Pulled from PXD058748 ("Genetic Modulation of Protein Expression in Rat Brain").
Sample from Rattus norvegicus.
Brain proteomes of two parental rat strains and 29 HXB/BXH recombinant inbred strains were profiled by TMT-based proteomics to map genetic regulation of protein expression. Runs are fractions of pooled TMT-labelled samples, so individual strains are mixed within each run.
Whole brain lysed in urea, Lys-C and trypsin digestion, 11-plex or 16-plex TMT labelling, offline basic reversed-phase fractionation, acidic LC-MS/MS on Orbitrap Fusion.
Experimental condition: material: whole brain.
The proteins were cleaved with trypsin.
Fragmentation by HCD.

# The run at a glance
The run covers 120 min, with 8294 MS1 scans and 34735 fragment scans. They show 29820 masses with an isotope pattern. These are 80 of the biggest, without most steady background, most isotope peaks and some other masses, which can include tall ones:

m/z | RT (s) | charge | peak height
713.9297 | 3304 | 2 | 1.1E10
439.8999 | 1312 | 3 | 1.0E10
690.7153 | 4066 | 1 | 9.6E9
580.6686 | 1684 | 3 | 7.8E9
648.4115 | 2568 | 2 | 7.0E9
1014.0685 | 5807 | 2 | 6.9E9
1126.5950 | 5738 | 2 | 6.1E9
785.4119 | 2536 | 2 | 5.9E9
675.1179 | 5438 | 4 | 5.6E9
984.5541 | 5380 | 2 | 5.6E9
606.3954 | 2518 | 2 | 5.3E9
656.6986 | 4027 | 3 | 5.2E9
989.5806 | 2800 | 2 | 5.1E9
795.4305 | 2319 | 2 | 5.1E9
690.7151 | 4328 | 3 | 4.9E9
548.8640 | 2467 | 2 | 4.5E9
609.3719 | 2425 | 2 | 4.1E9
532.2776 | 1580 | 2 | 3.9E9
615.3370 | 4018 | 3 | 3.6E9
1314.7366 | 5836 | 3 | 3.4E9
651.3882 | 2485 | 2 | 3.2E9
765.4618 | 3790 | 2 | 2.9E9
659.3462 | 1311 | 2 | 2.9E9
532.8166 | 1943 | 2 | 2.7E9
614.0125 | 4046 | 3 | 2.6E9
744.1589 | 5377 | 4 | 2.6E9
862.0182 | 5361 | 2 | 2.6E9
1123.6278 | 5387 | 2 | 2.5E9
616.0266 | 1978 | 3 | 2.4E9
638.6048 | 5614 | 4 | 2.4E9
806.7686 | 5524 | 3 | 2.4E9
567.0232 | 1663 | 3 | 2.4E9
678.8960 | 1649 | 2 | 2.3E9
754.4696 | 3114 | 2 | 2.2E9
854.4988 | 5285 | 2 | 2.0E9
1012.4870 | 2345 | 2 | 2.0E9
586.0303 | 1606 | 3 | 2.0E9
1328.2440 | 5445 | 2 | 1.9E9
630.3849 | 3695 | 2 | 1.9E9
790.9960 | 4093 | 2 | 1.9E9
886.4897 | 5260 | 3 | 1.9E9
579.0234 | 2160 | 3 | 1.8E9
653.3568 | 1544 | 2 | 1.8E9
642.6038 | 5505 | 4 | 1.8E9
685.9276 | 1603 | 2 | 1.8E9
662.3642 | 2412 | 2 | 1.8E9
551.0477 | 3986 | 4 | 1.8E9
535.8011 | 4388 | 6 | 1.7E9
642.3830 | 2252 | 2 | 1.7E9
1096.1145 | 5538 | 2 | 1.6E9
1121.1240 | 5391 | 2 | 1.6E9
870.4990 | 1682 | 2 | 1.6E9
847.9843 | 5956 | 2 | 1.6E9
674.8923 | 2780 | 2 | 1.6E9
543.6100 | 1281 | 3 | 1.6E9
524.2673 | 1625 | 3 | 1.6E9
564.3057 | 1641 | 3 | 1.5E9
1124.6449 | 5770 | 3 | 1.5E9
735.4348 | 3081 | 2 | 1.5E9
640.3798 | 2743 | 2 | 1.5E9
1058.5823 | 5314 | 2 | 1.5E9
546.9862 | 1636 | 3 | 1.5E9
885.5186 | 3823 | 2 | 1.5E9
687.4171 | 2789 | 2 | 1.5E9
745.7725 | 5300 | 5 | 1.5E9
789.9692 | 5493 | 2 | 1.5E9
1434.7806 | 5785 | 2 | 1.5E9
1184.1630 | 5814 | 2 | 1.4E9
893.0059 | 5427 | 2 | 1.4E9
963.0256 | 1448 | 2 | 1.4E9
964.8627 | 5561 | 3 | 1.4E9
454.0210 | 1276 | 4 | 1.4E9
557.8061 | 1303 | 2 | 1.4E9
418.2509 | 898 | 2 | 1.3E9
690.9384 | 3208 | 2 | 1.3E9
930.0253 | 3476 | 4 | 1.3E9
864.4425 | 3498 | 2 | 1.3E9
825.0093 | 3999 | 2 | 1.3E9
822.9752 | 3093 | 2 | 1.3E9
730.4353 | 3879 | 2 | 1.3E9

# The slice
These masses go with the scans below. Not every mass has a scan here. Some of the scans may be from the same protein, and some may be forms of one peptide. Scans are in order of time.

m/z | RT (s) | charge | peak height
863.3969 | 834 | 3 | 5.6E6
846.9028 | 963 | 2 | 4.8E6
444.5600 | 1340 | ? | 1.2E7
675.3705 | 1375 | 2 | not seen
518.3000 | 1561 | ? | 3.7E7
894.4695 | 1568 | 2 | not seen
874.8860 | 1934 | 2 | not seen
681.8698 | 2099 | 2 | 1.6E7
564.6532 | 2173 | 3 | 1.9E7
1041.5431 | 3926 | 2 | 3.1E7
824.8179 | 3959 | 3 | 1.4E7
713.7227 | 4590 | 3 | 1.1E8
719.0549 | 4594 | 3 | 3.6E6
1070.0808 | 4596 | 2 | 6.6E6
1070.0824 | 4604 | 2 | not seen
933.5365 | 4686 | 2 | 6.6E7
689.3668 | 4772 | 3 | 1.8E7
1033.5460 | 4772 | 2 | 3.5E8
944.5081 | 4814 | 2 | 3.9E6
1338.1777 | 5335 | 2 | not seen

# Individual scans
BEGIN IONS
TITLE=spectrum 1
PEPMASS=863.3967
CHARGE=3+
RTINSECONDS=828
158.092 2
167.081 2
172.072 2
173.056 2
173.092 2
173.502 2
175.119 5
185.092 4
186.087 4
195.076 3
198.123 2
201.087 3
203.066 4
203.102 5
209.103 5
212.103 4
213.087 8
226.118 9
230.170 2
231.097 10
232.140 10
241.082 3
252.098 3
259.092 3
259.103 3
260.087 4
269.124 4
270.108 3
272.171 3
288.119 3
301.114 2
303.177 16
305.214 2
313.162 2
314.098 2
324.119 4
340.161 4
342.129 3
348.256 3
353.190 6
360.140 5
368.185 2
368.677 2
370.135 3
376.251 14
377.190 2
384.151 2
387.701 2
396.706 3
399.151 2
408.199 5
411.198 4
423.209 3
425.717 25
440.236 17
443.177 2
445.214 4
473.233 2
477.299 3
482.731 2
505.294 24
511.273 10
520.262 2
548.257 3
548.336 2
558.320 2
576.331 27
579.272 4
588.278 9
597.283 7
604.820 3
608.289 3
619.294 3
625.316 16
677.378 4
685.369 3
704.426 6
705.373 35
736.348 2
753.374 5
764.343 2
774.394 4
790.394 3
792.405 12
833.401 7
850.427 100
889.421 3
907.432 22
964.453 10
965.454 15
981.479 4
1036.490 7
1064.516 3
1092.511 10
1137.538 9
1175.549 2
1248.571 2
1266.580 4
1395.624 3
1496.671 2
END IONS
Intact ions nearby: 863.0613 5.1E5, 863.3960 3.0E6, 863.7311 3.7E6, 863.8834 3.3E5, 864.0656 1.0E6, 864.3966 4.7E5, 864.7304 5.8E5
Peptide: (+304.21)-AEAESDGQTEETADPQNAHAGR
Probability correct: 0.99
Protein: Eukaryotic translation initiation factor 4 gamma, 3 (Eif4g3, A0A8I6A378)
Ion assignments: {"y1": 175.119, "y2": 232.140, "y3": 303.177, "y4": 440.236, "y5": 511.273, "y6": 625.316, "y6^2+": 313.162, "y7": 753.374, "y7^2+": 377.190, "y8": 850.427, "y8^2+": 425.717, "y9": 965.454, "y10": 1036.490, "y11": 1137.538, "y12": 1266.580, "y13": 1395.624, "y14": 1496.671, "b1": 376.251, "b2": 505.294, "b3": 576.331, "b4": 705.373, "b5": 792.405, "b6": 907.432, "b7": 964.453, "b8": 1092.511, "y1-17": 158.092, "y4-17": 423.209, "y6-17": 608.289, "y7-17": 736.348, "y7-17^2+": 368.677, "y8-17": 833.401, "y12-18": 1248.571, "b3-18": 558.320, "b5-18": 774.394, "b6-18": 889.421, "b9-18": 1175.549, "a1": 348.256, "a2": 477.299, "a3": 548.336, "a4": 677.378, "a8": 1064.516, "internal DG": 173.056, "internal TA": 173.092, "internal DP-28": 185.092, "internal GQ": 186.087, "internal PQ-28": 198.123, "internal EA": 201.087, "internal SD": 203.066, "internal TE-28": 203.102, "internal AH": 209.103, "internal DP": 213.087, "internal PQ": 226.118, "internal TE": 231.097, "internal EE-18": 241.082, "internal EE": 259.092, "internal SDG": 260.087, "internal AES-18": 270.108, "internal AES": 288.119, "internal DGQ": 301.114, "internal PQN": 340.161, "internal TEE-18": 342.129, "internal TEE": 360.140, "internal PQNA": 411.198, "internal PQNAH": 548.257, "internal PQNAHA": 619.294, "whole tag": 305.214}

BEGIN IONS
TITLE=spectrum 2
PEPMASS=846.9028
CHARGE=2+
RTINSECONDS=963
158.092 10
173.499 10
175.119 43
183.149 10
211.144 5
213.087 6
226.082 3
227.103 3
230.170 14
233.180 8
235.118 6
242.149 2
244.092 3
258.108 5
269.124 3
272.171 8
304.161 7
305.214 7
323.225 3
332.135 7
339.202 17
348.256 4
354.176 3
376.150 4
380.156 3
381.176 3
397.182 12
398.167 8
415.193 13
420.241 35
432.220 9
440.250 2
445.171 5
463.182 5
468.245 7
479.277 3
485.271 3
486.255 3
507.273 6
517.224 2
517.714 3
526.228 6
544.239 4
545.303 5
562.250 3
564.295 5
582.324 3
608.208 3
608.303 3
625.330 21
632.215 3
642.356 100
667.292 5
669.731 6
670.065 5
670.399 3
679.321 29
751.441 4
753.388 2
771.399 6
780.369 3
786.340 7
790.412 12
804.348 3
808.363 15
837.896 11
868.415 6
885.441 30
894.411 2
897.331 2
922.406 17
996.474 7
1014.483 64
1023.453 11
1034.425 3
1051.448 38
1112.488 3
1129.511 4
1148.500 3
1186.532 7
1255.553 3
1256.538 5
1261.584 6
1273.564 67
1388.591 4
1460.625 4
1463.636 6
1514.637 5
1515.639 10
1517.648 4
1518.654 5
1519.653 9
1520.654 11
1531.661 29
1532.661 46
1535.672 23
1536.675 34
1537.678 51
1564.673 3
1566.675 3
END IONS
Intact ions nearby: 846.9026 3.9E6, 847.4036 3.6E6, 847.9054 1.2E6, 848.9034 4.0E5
Peptide: (+304.21)-DSGDENEPIQER
Probability correct: 0.99
Protein: Palladin (Palld, P0C5E3)
Ion assignments: {"y1": 175.119, "y2": 304.161, "y3": 432.220, "y4": 545.303, "y5": 642.356, "y6": 771.399, "y7": 885.441, "y8": 1014.483, "y9": 1129.511, "y10": 1186.532, "y11": 1273.564, "b1": 420.241, "b2": 507.273, "b3": 564.295, "b4": 679.321, "b5": 808.363, "b6": 922.406, "b7": 1051.448, "b8": 1148.500, "b9": 1261.584, "y1-17": 158.092, "y3-17": 415.193, "y5-17": 625.330, "y6-18": 753.388, "y7-17": 868.415, "y8-18": 996.474, "y9-17": 1112.488, "y11-18": 1255.553, "y11-17": 1256.538, "b7-17": 1034.425, "a2": 479.277, "a5": 780.369, "a6": 894.411, "a7": 1023.453, "precursor-18^2+": 837.896, "internal PI-28": 183.149, "internal PI": 211.144, "internal EN-18": 226.082, "internal EP": 227.103, "internal IQ": 242.149, "internal EN": 244.092, "internal QE": 258.108, "internal PIQ": 339.202, "internal EPIQ": 468.245, "whole tag": 305.214}

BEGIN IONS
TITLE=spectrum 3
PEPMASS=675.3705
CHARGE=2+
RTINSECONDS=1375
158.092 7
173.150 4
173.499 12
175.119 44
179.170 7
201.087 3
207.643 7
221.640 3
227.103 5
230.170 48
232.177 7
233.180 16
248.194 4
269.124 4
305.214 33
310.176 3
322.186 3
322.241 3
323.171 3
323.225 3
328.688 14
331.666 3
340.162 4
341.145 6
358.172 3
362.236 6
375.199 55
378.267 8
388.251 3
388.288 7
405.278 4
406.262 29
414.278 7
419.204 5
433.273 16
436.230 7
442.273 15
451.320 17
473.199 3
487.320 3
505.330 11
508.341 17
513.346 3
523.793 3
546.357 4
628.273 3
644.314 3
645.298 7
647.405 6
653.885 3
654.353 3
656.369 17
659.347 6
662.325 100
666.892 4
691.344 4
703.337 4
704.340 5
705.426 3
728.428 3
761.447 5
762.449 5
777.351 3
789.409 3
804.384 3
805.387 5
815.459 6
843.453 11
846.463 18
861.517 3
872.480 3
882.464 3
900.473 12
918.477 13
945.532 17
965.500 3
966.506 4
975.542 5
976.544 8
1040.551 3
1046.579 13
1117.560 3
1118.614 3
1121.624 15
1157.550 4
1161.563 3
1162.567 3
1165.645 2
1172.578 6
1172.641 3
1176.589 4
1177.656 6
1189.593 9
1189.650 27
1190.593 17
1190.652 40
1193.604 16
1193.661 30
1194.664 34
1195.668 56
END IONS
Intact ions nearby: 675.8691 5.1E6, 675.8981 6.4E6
Peptide: (+304.21)-QLTGGVDAER
Probability correct: 0.99
Protein: Eukaryotic translation initiation factor 4 gamma, 3 (Eif4g3, A0A8I6A378)
Ion assignments: {"y1": 175.119, "y3": 375.199, "y7": 703.337, "y8": 804.384, "b1": 433.273, "b2": 546.357, "b3": 647.405, "b5": 761.447, "b7": 975.542, "b8": 1046.579, "y1-17": 158.092, "y3-17": 358.172, "y4-17": 473.199, "a1": 405.278, "whole tag": 305.214}

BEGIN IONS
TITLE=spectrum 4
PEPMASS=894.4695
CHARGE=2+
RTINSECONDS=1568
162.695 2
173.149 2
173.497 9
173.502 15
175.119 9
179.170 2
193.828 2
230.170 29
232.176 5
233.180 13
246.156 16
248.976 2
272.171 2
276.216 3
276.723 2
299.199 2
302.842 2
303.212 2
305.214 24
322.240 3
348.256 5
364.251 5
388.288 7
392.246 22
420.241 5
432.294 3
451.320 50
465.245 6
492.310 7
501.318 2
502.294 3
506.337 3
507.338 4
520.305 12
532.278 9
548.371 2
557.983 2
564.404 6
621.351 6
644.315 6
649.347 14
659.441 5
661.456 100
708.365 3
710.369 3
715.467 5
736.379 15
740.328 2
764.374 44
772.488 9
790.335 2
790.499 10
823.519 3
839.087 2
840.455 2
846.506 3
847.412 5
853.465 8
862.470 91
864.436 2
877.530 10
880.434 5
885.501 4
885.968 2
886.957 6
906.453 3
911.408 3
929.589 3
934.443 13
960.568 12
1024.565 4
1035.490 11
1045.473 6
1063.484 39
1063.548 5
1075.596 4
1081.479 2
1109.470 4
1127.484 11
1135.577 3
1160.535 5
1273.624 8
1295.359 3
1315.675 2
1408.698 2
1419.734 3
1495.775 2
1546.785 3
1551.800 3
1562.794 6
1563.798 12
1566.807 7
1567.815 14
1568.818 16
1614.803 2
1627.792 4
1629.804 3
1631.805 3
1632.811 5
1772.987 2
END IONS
Peptide: (+304.21)-SQEDM(+15.99)SEPLK(+304.21)
Probability correct: 0.99
Protein: CLIP-associating protein 2 (Clasp2, Q99JD4)
Ion assignments: {"y1": 451.320, "y2": 564.404, "y3": 661.456, "y4": 790.499, "y5": 877.530, "y6": 1024.565, "b1": 392.246, "b2": 520.305, "b3": 649.347, "b4": 764.374, "b5": 911.408, "b7": 1127.484, "y4-18": 772.488, "y6-64": 960.568, "y7-64": 1075.596, "b2-18": 502.294, "b5-64": 847.412, "b6-64": 934.443, "b7-64": 1063.484, "b7-18": 1109.470, "b8-64": 1160.535, "b9-64": 1273.624, "a1": 364.251, "a2": 492.310, "a3": 621.351, "a4": 736.379, "precursor-64^2+": 862.470, "whole tag": 305.214}

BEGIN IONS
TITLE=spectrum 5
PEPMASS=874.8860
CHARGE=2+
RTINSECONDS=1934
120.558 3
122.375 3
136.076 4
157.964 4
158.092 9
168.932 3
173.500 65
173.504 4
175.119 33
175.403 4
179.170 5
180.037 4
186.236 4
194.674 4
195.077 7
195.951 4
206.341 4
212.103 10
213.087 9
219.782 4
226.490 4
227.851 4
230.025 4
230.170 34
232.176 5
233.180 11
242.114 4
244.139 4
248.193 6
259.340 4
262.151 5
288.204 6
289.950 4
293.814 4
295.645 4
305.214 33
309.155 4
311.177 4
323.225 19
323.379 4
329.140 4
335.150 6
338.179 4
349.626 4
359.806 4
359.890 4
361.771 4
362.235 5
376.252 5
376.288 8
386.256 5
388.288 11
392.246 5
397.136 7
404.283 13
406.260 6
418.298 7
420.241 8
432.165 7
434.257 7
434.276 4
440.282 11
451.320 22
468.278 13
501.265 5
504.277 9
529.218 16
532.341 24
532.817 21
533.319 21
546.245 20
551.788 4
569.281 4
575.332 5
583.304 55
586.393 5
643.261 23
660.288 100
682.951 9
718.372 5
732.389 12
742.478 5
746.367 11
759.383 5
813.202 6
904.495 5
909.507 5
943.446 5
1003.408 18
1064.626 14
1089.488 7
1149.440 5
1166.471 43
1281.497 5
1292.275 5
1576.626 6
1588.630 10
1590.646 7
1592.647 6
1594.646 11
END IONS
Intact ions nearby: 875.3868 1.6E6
Peptide: (+304.21)-YDYPMDNPNC(+57.02)R
Probability correct: 0.99
Protein: Phosphatidylinositol 4-kinase type 2-alpha (Pi4k2a, Q99M64)
Ion assignments: {"y1": 175.119, "y2": 335.150, "y4": 546.245, "y5": 660.288, "y8": 1003.408, "y9": 1166.471, "y10": 1281.497, "b1": 468.278, "b2": 583.304, "b3": 746.367, "b6": 1089.488, "y1-17": 158.092, "y3-17": 432.165, "y4-17": 529.218, "y5-17": 643.261, "y9-17": 1149.440, "a1": 440.282, "a3": 718.372, "Y immonium": 136.076, "whole tag": 305.214}

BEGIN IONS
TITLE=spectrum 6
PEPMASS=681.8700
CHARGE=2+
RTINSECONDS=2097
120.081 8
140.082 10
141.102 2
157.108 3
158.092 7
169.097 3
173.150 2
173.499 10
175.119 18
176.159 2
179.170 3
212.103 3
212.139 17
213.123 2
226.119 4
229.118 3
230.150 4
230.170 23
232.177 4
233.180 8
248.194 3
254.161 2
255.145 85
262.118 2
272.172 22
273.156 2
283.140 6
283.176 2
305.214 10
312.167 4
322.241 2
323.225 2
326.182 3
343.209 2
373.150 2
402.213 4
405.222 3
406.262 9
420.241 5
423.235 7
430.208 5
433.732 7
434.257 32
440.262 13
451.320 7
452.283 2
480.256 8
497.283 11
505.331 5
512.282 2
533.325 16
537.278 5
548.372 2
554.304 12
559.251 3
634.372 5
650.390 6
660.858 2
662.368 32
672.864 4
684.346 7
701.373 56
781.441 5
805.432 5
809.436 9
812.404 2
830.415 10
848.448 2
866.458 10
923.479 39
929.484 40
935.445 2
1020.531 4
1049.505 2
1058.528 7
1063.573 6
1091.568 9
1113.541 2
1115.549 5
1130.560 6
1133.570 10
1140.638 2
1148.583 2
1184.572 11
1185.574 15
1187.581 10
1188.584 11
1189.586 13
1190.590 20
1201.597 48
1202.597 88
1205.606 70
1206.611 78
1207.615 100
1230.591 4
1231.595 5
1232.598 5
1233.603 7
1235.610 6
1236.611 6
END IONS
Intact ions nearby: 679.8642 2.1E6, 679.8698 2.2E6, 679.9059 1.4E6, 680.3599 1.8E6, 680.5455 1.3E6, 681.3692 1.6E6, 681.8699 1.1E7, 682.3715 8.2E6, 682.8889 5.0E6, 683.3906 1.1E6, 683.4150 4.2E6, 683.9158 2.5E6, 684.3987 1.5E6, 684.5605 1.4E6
Peptide: (+304.21)-EVEFGGPAPR
Probability correct: 0.99
Protein: YLP motif-containing protein 1 (Ylpm1, P0CB49)
Ion assignments: {"y1": 175.119, "y2": 272.172, "y3": 343.209, "y4": 440.262, "y5": 497.283, "y6": 554.304, "y7": 701.373, "y8": 830.415, "y9": 929.484, "b1": 434.257, "b2": 533.325, "b3": 662.368, "b4": 809.436, "b5": 866.458, "b6": 923.479, "b7": 1020.531, "b8": 1091.568, "y1-18": 157.108, "y1-17": 158.092, "y2-18": 254.161, "y2-17": 255.145, "y3-17": 326.182, "y4-17": 423.235, "y5-17": 480.256, "y6-17": 537.278, "y7-17": 684.346, "y8-18": 812.404, "b5-18": 848.448, "a1": 406.262, "a2": 505.331, "a3": 634.372, "a4": 781.441, "a8": 1063.573, "precursor-18^2+": 672.864, "internal GGP": 212.103, "internal GPA": 226.119, "internal FGG": 262.118, "internal GGPA": 283.140, "F immonium": 120.081, "whole tag": 305.214}

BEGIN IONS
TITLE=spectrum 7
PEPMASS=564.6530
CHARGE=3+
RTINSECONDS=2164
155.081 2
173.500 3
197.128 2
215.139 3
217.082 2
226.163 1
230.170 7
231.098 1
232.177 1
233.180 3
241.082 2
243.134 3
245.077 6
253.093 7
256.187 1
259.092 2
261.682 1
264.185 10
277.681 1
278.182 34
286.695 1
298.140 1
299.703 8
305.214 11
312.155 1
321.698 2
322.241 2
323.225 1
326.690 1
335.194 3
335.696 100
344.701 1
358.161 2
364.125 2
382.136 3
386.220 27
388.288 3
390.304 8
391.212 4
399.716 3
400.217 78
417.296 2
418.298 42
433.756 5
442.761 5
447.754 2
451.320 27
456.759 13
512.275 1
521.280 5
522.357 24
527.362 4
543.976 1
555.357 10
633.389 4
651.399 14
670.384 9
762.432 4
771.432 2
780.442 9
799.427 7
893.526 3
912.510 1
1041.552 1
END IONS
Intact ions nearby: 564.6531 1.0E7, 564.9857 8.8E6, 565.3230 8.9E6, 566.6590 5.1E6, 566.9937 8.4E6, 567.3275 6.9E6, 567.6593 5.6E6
Peptide: (+304.21)-LHDELEEAK(+304.21)
Probability correct: 0.99
Protein: Eukaryotic translation initiation factor 4 gamma, 3 (Eif4g3, A0A8I6A378)
Ion assignments: {"y1": 451.320, "y1^2+": 226.163, "y2": 522.357, "y2^2+": 261.682, "y3": 651.399, "y4": 780.442, "y5": 893.526, "b1": 418.298, "b2": 555.357, "b2^2+": 278.182, "b3": 670.384, "b3^2+": 335.696, "b4": 799.427, "b4^2+": 400.217, "b5": 912.510, "b5^2+": 456.759, "b6": 1041.552, "b6^2+": 521.280, "y3-18": 633.389, "y4-18": 762.432, "b3-18^2+": 326.690, "b4-18^2+": 391.212, "b5-18^2+": 447.754, "b6-18^2+": 512.275, "a1": 390.304, "a2": 527.362, "a4": 771.432, "internal EL-28": 215.139, "internal DE-28": 217.082, "internal EE-28": 231.098, "internal EE-18": 241.082, "internal EL": 243.134, "internal DE": 245.077, "internal HD": 253.093, "internal EE": 259.092, "internal DEL": 358.161, "internal HDE-18": 364.125, "internal HDE": 382.136, "whole tag": 305.214}

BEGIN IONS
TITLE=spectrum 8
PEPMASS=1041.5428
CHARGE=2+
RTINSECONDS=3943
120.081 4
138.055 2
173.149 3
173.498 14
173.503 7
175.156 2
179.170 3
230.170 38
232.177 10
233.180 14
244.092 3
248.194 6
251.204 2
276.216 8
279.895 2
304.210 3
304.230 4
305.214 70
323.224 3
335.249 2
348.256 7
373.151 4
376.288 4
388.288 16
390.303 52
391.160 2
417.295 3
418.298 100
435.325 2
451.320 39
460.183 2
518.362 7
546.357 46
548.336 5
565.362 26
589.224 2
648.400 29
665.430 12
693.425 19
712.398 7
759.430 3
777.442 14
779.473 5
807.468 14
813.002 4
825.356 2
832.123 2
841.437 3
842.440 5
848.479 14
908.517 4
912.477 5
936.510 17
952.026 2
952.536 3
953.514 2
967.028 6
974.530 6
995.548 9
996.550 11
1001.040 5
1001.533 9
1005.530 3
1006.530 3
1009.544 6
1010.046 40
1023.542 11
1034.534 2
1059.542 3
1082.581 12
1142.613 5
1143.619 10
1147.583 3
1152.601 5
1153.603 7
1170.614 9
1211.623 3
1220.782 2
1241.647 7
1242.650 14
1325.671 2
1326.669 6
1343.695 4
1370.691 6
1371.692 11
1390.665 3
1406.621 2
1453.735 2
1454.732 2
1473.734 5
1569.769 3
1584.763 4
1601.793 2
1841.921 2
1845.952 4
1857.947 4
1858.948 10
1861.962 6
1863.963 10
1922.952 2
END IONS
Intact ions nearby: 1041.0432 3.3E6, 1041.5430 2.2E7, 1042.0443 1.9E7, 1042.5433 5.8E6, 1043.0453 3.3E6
Peptide: (+304.21)-IQFNESFAEM(+15.99)NK(+304.21)
Probability correct: 0.99
Protein: Cytochrome c oxidase subunit 4 isoform 1, mitochondrial (Cox4i1, P10888)
Ion assignments: {"y1": 451.320, "y2": 565.362, "y3": 712.398, "y4": 841.437, "y5": 912.477, "y6": 1059.542, "b1": 418.298, "b2": 546.357, "b3": 693.425, "b4": 807.468, "b5": 936.510, "b6": 1023.542, "b7": 1170.614, "b8": 1241.647, "b9": 1370.691, "y2-17": 548.336, "y3-64": 648.400, "y4-64": 777.442, "y5-64": 848.479, "y7-64": 1082.581, "y8-64": 1211.623, "y9-64": 1325.671, "b6-18": 1005.530, "b7-18": 1152.601, "b10-64": 1453.735, "a1": 390.303, "a2": 518.362, "a3": 665.430, "a4": 779.473, "a5": 908.517, "a6": 995.548, "a7": 1142.613, "precursor-64^2+": 1009.544, "internal NE": 244.092, "internal FNE-18": 373.151, "internal FNE": 391.160, "F immonium": 120.081, "whole tag": 305.214, "a6 iso1": 996.550, "b9 iso1": 1371.692, "b10-64 iso1": 1454.732}

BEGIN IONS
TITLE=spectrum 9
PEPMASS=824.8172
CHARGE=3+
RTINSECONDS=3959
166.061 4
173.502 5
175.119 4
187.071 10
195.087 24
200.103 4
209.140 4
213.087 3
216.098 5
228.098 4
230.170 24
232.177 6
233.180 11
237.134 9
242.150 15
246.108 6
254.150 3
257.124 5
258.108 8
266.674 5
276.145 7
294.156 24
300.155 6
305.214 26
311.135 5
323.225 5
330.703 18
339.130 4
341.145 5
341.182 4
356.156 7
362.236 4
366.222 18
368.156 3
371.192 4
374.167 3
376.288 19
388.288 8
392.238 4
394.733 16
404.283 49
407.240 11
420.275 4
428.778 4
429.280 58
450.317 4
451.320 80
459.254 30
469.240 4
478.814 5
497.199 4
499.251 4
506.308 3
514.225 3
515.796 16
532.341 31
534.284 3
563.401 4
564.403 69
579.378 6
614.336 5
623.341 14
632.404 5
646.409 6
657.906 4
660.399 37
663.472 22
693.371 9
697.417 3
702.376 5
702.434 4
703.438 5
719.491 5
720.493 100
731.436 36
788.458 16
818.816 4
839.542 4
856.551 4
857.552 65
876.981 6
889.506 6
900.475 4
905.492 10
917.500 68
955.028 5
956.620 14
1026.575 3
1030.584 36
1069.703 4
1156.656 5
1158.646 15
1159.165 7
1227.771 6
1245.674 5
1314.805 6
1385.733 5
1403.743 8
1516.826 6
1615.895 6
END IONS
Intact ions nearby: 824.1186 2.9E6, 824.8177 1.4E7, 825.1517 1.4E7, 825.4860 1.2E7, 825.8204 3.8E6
Peptide: (+304.21)-VQQAGELQSGTLVHGVLK(+304.21)
Probability correct: 0.99
Protein: Rhotekin (Rtkn, Q6V7V2)
Ion assignments: {"y1": 451.320, "y2": 564.403, "y3": 663.472, "y4": 720.493, "y5": 857.552, "y5^2+": 429.280, "y6": 956.620, "y6^2+": 478.814, "y7": 1069.703, "y9": 1227.771, "y10": 1314.805, "y10^2+": 657.906, "b1": 404.283, "b2": 532.341, "b3": 660.399, "b4": 731.436, "b5": 788.458, "b6": 917.500, "b7": 1030.584, "b8": 1158.646, "b9": 1245.674, "b11": 1403.743, "b12": 1516.826, "b13": 1615.895, "b14^2+": 876.981, "b15^2+": 905.492, "b16^2+": 955.028, "y17-17^2+": 1026.575, "b6-17": 900.475, "b11-18": 1385.733, "a1": 376.288, "a3": 632.404, "a4": 703.438, "a6": 889.506, "precursor-18^3+": 818.816, "internal GE": 187.071, "internal HG": 195.087, "internal QA": 200.103, "internal VH-28": 209.140, "internal QS": 216.098, "internal SGT-18": 228.098, "internal VH": 237.134, "internal LQ": 242.150, "internal SGT": 246.108, "internal QQ": 257.124, "internal AGE": 258.108, "internal VHG": 294.156, "internal GEL": 300.155, "internal ELQ": 371.192, "internal QSGT": 374.167, "internal LVHG": 407.240, "whole tag": 305.214}

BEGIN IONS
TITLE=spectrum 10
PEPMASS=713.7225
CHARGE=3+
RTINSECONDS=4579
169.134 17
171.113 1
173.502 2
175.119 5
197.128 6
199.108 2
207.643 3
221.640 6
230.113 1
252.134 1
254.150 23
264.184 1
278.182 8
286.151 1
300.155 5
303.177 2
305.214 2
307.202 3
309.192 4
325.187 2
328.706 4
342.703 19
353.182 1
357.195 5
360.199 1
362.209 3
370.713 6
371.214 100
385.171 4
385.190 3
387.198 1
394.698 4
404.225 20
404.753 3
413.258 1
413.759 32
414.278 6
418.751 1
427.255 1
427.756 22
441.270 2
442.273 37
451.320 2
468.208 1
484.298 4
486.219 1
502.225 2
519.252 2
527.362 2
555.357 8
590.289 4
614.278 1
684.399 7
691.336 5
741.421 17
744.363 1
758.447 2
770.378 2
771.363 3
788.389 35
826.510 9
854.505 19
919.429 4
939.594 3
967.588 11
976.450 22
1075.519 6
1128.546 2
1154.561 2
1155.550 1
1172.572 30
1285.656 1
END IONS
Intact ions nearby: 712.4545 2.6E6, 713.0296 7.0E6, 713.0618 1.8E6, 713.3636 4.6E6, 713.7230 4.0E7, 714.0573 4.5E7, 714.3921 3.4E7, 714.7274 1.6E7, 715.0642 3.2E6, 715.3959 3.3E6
Peptide: (+304.21)-HLEGLLPVGMPTADTQR
Probability correct: 0.99
Protein: Sodium-coupled neutral amino acid transporter 3 (Slc38a3, Q9JHZ9)
Ion assignments: {"y1": 175.119, "y2": 303.177, "y3": 404.225, "y4": 519.252, "y5": 590.289, "y6": 691.336, "y7": 788.389, "y7^2+": 394.698, "y8": 919.429, "y9": 976.450, "y10": 1075.519, "y11": 1172.572, "y12": 1285.656, "b1": 442.273, "b1^2+": 221.640, "b2": 555.357, "b2^2+": 278.182, "b3": 684.399, "b3^2+": 342.703, "b4": 741.421, "b4^2+": 371.214, "b5": 854.505, "b5^2+": 427.756, "b6": 967.588, "b6^2+": 484.298, "y2-17": 286.151, "y3-17": 387.198, "y4-17": 502.225, "y7-18": 770.378, "y7-17": 771.363, "y11-18": 1154.561, "y11-17": 1155.550, "b4-18^2+": 362.209, "b5-18^2+": 418.751, "a1": 414.278, "a2": 527.362, "a5": 826.510, "a6": 939.594, "internal PV-28": 169.134, "internal GL": 171.113, "internal PV": 197.128, "internal PT": 199.108, "internal TQ": 230.113, "internal PVG": 254.150, "internal LEG": 300.155, "internal PTAD": 385.171, "internal PVGM": 385.190, "internal PTADT": 486.219, "internal PTADTQ": 614.278, "whole tag": 305.214}

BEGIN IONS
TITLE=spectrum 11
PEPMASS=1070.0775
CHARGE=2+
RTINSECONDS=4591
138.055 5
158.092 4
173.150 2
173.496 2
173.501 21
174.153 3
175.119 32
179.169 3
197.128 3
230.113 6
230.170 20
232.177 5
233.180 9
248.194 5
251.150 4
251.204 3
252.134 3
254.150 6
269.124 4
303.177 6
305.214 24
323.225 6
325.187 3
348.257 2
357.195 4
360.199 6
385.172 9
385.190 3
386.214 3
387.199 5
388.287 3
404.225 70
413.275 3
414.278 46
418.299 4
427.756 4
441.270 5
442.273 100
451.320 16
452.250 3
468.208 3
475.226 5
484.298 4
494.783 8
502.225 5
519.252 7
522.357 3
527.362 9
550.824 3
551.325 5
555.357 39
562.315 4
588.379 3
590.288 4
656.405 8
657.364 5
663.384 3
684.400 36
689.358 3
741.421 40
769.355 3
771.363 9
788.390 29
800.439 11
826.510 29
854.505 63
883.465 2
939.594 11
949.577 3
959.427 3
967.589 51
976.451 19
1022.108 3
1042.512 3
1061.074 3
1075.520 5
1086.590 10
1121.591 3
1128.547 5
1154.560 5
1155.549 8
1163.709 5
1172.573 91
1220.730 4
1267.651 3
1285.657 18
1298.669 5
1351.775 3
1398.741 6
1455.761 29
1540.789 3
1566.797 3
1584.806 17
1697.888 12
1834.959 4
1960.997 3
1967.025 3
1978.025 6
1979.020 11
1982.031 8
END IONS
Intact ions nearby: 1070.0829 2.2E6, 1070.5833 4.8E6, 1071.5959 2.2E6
The same neutral mass as scan 10, at another charge and at about the same time. Recurring here: that scan's y3, y4, y5, y7, y9, y10, y11 and y12.
Peptide: (+304.21)-HLEGLLPVGMPTADTQR
Probability correct: 0.99
Protein: Sodium-coupled neutral amino acid transporter 3 (Slc38a3, Q9JHZ9)
Ion assignments: {"y1": 175.119, "y2": 303.177, "y3": 404.225, "y4": 519.252, "y5": 590.288, "y7": 788.390, "y9": 976.451, "y10": 1075.520, "y11": 1172.573, "y12": 1285.657, "y13": 1398.741, "y14": 1455.761, "y15": 1584.806, "y16": 1697.888, "b1": 442.273, "b2": 555.357, "b3": 684.400, "b4": 741.421, "b5": 854.505, "b6": 967.589, "b8": 1163.709, "b9": 1220.730, "b10": 1351.775, "y1-17": 158.092, "y3-18": 386.214, "y3-17": 387.199, "y4-17": 502.225, "y7-17": 771.363, "y9-17": 959.427, "y11-18": 1154.560, "y11-17": 1155.549, "y12-18": 1267.651, "y15-18": 1566.797, "b6-18": 949.577, "a1": 414.278, "a2": 527.362, "a3": 656.405, "a5": 826.510, "a6": 939.594, "precursor-18^2+": 1061.074, "internal PV": 197.128, "internal TQ": 230.113, "internal PVG": 254.150, "internal PTAD": 385.172, "internal PVGM": 385.190, "whole tag": 305.214}

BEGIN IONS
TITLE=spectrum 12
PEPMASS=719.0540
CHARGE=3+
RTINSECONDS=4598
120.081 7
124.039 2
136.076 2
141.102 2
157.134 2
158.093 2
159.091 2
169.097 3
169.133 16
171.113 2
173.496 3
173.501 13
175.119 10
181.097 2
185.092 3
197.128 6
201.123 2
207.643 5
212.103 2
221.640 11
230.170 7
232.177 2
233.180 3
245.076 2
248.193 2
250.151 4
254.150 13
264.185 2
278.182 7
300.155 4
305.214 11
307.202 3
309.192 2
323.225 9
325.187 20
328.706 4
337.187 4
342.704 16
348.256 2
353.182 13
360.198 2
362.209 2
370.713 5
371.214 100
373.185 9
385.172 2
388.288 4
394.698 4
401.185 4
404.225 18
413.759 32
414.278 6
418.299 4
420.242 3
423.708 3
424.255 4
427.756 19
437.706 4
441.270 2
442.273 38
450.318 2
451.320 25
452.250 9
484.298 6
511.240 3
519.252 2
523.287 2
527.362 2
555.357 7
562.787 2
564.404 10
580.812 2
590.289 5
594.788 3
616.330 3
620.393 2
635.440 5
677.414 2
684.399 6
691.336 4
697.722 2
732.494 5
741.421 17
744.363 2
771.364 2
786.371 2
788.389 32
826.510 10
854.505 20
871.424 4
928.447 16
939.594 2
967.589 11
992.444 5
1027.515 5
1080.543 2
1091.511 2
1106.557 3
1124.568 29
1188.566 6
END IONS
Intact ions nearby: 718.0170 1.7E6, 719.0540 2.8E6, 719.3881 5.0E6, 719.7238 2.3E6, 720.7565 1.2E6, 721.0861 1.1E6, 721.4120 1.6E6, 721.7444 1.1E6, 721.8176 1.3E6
Relative to scan 10, this peptide measures about 15.99 Da heavier. The peaks in common include scan 10's b6^2+, y1, y3, y4, y5, y6, y7 and y7^2+. Shifted by that mass: that scan's y9 to 992.444, y10 to 1091.511, y11 to 1188.566.
Peptide: (+304.21)-HLEGLLPVGM(+15.99)PTADTQR
Probability correct: 0.99
Protein: Sodium-coupled neutral amino acid transporter 3 (Slc38a3, Q9JHZ9)
Ion assignments: {"y1": 175.119, "y3": 404.225, "y4": 519.252, "y5": 590.289, "y6": 691.336, "y7": 788.389, "y7^2+": 394.698, "y9": 992.444, "y10": 1091.511, "y11": 1188.566, "y11^2+": 594.788, "b1": 442.273, "b1^2+": 221.640, "b2": 555.357, "b2^2+": 278.182, "b3": 684.399, "b3^2+": 342.704, "b4": 741.421, "b4^2+": 371.214, "b5": 854.505, "b5^2+": 427.756, "b6": 967.589, "b6^2+": 484.298, "y1-17": 158.093, "y7-17": 771.364, "y8-64": 871.424, "y9-64": 928.447, "y10-64": 1027.515, "y11-64": 1124.568, "y11-64^2+": 562.787, "b4-18^2+": 362.209, "a1": 414.278, "a2": 527.362, "a5": 826.510, "a6": 939.594, "precursor-64^3+": 697.722, "internal PV-28": 169.133, "internal GL": 171.113, "internal PV": 197.128, "internal PVG": 254.150, "internal LEG": 300.155, "internal PTAD": 385.172, "internal PVGM(+15.99)": 401.185, "whole tag": 305.214}

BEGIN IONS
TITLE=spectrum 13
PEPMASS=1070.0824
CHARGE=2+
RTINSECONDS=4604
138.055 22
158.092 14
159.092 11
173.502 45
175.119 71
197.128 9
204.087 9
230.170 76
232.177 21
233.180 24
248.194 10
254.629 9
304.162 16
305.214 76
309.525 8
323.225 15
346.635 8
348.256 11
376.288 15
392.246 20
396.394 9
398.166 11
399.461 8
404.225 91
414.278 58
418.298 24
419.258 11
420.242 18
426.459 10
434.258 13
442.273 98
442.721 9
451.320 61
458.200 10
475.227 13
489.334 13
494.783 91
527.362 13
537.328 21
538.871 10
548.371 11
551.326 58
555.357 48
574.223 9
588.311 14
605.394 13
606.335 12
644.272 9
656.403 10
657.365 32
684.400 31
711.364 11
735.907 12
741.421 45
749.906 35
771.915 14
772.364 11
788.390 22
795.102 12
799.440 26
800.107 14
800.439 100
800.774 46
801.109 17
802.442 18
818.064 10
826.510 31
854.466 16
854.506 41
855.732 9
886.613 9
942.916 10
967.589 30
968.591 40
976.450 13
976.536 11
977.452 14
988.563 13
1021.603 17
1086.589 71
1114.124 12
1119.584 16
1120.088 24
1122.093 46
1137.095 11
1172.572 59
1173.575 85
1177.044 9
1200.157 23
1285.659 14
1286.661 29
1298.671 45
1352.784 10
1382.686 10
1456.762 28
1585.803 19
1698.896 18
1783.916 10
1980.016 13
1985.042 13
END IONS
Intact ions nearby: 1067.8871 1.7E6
The same neutral mass as scan 10, at another charge and at about the same time. The peaks in common include that scan's b5, b6, y1, y3, y7, y9, y11 and y12.
Peptide: (+304.21)-HLEGLLPVGMPTADTQR
Probability correct: 0.99
Protein: Sodium-coupled neutral amino acid transporter 3 (Slc38a3, Q9JHZ9)
Ion assignments: {"y1": 175.119, "y3": 404.225, "y7": 788.390, "y9": 976.450, "y11": 1172.572, "y12": 1285.659, "b1": 442.273, "b2": 555.357, "b3": 684.400, "b4": 741.421, "b5": 854.506, "b6": 967.589, "y1-17": 158.092, "a1": 414.278, "a2": 527.362, "a3": 656.403, "a5": 826.510, "whole tag": 305.214, "y9 iso1": 977.452, "y11 iso1": 1173.575}

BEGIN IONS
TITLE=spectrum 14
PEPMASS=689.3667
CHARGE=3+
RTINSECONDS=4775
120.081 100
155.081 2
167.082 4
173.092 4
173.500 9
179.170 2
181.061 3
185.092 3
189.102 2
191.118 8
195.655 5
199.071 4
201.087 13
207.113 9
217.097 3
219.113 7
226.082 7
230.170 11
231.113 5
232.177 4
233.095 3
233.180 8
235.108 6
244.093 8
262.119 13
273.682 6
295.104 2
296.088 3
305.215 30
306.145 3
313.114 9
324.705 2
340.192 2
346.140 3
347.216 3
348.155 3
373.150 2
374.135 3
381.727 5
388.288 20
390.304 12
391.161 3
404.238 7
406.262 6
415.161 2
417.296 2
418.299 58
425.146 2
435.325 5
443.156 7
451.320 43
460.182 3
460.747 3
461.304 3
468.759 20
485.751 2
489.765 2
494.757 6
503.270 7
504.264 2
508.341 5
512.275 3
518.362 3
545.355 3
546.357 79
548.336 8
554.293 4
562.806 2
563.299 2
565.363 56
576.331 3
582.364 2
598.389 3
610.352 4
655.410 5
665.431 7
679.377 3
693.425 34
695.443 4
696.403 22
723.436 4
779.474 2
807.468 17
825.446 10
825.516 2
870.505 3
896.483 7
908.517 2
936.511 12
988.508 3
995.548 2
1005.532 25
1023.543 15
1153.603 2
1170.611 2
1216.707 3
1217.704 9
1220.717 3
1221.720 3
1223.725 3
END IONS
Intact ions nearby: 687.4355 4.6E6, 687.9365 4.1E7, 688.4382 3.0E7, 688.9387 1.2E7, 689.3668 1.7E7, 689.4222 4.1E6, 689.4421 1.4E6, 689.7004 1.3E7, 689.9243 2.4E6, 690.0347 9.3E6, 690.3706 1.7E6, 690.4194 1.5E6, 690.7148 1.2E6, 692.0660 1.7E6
Compared with scan 8, the neutral mass is about 15.99 Da lighter. The peaks in common include scan 8's b2, b3, b4, b5, b6, b7, y1 and y2. Shifted by that mass: scan 8's y3 to 696.403, y4 to 825.446, y5 to 896.483.
Peptide: (+304.21)-IQFNESFAEMNK(+304.21)
Probability correct: 0.99
Protein: Cytochrome c oxidase subunit 4 isoform 1, mitochondrial (Cox4i1, P10888)
Ion assignments: {"y1": 451.320, "y2": 565.363, "y3": 696.403, "y4": 825.446, "y5": 896.483, "b1": 418.299, "b2": 546.357, "b3": 693.425, "b4": 807.468, "b5": 936.511, "b6": 1023.543, "b7": 1170.611, "y2-17": 548.336, "y3-17": 679.377, "y3-17^2+": 340.192, "b6-18": 1005.532, "a1": 390.304, "a2": 518.362, "a3": 665.431, "a4": 779.474, "a5": 908.517, "a6": 995.548, "internal AE-28": 173.092, "internal FA-28": 191.118, "internal AE": 201.087, "internal SF-28": 207.113, "internal SF-18": 217.097, "internal FA": 219.113, "internal NE-18": 226.082, "internal SF": 235.108, "internal NE": 244.093, "internal FN": 262.119, "internal SFA": 306.145, "internal FAE": 348.155, "internal FNE-18": 373.150, "internal FNE": 391.161, "F immonium": 120.081, "whole tag": 305.215}

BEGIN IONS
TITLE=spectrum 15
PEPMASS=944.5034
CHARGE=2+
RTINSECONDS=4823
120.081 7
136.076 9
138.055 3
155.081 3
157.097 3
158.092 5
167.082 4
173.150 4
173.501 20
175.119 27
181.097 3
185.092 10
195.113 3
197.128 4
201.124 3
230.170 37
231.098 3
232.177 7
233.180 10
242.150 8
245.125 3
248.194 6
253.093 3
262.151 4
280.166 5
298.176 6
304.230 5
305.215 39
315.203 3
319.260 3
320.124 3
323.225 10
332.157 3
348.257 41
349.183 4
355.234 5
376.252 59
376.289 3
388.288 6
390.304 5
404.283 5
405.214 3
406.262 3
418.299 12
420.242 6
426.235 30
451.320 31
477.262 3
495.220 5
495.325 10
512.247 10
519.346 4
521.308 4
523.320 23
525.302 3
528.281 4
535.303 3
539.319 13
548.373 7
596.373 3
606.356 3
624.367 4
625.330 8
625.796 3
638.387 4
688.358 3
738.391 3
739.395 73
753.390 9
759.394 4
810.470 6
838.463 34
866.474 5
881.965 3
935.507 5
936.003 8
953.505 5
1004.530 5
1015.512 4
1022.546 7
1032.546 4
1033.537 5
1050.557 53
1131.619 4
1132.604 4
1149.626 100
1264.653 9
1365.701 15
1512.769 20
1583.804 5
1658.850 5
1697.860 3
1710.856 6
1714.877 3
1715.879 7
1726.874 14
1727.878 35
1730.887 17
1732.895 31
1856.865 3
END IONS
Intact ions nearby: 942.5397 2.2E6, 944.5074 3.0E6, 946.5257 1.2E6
Peptide: (+304.21)-AFTDVPSIQIYSSR
Probability correct: 0.90
Protein: CLIP-associating protein 2 (Clasp2, Q99JD4)
Ion assignments: {"y1": 175.119, "y2": 262.151, "y3": 349.183, "y4": 512.247, "y5": 625.330, "y6": 753.390, "y7": 866.474, "y8": 953.505, "y9": 1050.557, "y10": 1149.626, "y11": 1264.653, "y12": 1365.701, "y13": 1512.769, "b1": 376.252, "b2": 523.320, "b3": 624.367, "b4": 739.395, "b5": 838.463, "b7": 1022.546, "y1-17": 158.092, "y2-17": 245.125, "y3-17": 332.157, "y4-17": 495.220, "y9-18": 1032.546, "y9-17": 1033.537, "y10-18": 1131.619, "y10-17": 1132.604, "b3-18": 606.356, "b7-18": 1004.530, "a1": 348.257, "a2": 495.325, "a3": 596.373, "a5": 810.470, "precursor-17^2+": 936.003, "internal PS-28": 157.097, "internal PS-18": 167.082, "internal PS": 185.092, "internal VP": 197.128, "internal SI": 201.124, "internal IQ": 242.150, "internal PSI-18": 280.166, "internal PSI": 298.176, "internal IQI": 355.234, "internal QIY": 405.214, "internal PSIQ": 426.235, "internal PSIQI": 539.319, "F immonium": 120.081, "Y immonium": 136.076, "whole tag": 305.215}

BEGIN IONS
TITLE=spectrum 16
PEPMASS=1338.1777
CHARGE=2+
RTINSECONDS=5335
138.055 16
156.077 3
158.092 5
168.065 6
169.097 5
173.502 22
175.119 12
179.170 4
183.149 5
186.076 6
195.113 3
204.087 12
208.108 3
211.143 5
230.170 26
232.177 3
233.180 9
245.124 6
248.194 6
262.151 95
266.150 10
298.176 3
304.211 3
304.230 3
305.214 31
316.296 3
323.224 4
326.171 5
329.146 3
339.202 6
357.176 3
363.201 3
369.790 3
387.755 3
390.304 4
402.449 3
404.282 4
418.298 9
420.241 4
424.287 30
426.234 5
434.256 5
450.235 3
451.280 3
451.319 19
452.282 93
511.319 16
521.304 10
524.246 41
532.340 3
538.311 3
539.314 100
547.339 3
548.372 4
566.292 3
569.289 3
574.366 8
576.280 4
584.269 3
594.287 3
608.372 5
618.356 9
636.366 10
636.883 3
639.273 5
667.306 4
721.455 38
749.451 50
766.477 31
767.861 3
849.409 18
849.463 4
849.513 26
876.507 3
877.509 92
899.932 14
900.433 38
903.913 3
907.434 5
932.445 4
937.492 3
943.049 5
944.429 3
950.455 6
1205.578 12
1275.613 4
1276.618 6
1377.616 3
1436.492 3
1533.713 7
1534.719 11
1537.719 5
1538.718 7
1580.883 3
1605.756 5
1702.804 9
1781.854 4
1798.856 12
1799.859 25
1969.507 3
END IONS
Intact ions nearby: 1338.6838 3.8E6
Peptide: (+304.21)-FSPLQPPAPSGSPSATPLDFDSR
Probability correct: 0.99
Protein: Eukaryotic translation initiation factor 4 gamma, 3 (Eif4g3, A0A8I6A378)
Ion assignments: {"y1": 175.119, "y2": 262.151, "y4": 524.246, "y5": 639.273, "y7": 849.409, "y8": 950.455, "y11": 1205.578, "y15": 1533.713, "y18": 1798.856, "y18^2+": 899.932, "b1": 452.282, "b2": 539.314, "b3": 636.366, "b4": 749.451, "b5": 877.509, "y1-17": 158.092, "y2-17": 245.124, "y8-18": 932.445, "y11-18^2+": 594.287, "b2-18": 521.304, "b3-18": 618.356, "a1": 424.287, "a2": 511.319, "a3": 608.372, "a4": 721.455, "a5": 849.513, "internal PA": 169.097, "internal PL-28": 183.149, "internal PP": 195.113, "internal PL": 211.143, "internal PPA": 266.150, "internal SPL": 298.176, "internal PLD": 326.171, "internal PSGS": 329.146, "internal PLQ": 339.202, "internal PSAT": 357.176, "internal PPAP": 363.201, "internal SPLQ": 426.234, "internal PPAPS": 450.235, "whole tag": 305.214, "y15 iso1": 1534.719, "y18 iso1": 1799.859}

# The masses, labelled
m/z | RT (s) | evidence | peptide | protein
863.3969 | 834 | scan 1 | (+304.21)-AEAESDGQTEETADPQNAHAGR | Eif4g3
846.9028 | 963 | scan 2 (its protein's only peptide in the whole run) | (+304.21)-DSGDENEPIQER | Palld (rests on one peptide)
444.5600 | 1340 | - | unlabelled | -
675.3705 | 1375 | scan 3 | (+304.21)-QLTGGVDAER | Eif4g3
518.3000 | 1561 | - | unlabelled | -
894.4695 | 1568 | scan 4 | (+304.21)-SQEDM(+15.99)SEPLK(+304.21) | Clasp2
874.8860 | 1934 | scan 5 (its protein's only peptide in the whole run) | (+304.21)-YDYPMDNPNC(+57.02)R | Pi4k2a (rests on one peptide)
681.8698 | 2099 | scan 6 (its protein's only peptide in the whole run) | (+304.21)-EVEFGGPAPR | Ylpm1 (rests on one peptide)
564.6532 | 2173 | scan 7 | (+304.21)-LHDELEEAK(+304.21) | Eif4g3
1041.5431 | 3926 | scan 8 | (+304.21)-IQFNESFAEM(+15.99)NK(+304.21) | Cox4i1
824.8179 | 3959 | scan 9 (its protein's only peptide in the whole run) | (+304.21)-VQQAGELQSGTLVHGVLK(+304.21) | Rtkn (rests on one peptide)
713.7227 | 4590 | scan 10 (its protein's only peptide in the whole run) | (+304.21)-HLEGLLPVGMPTADTQR | Slc38a3 (rests on one peptide)
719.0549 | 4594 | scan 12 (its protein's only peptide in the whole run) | (+304.21)-HLEGLLPVGM(+15.99)PTADTQR | Slc38a3 (rests on one peptide)
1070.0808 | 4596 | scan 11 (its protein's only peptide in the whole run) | (+304.21)-HLEGLLPVGMPTADTQR | Slc38a3 (rests on one peptide)
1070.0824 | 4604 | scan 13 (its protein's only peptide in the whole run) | (+304.21)-HLEGLLPVGMPTADTQR | Slc38a3 (rests on one peptide)
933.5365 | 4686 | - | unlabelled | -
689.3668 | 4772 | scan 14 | (+304.21)-IQFNESFAEMNK(+304.21) | Cox4i1
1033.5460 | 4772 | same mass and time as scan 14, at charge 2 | (+304.21)-IQFNESFAEMNK(+304.21) | Cox4i1
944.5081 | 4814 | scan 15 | (+304.21)-AFTDVPSIQIYSSR | Clasp2
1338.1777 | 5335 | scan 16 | (+304.21)-FSPLQPPAPSGSPSATPLDFDSR | Eif4g3

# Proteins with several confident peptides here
- Scans 1, 3, 7 and 16: 4 peptides of Eukaryotic translation initiation factor 4 gamma, 3 (Eif4g3, A0A8I6A378). These scans cover residues 658-679, 1059-1067, 1286-1308 and 1363-1372 of its 1769 residues.
- Scans 4 and 15: 2 peptides of CLIP-associating protein 2 (Clasp2, Q99JD4). These scans cover residues 79-92 and 947-956 of its 1286 residues.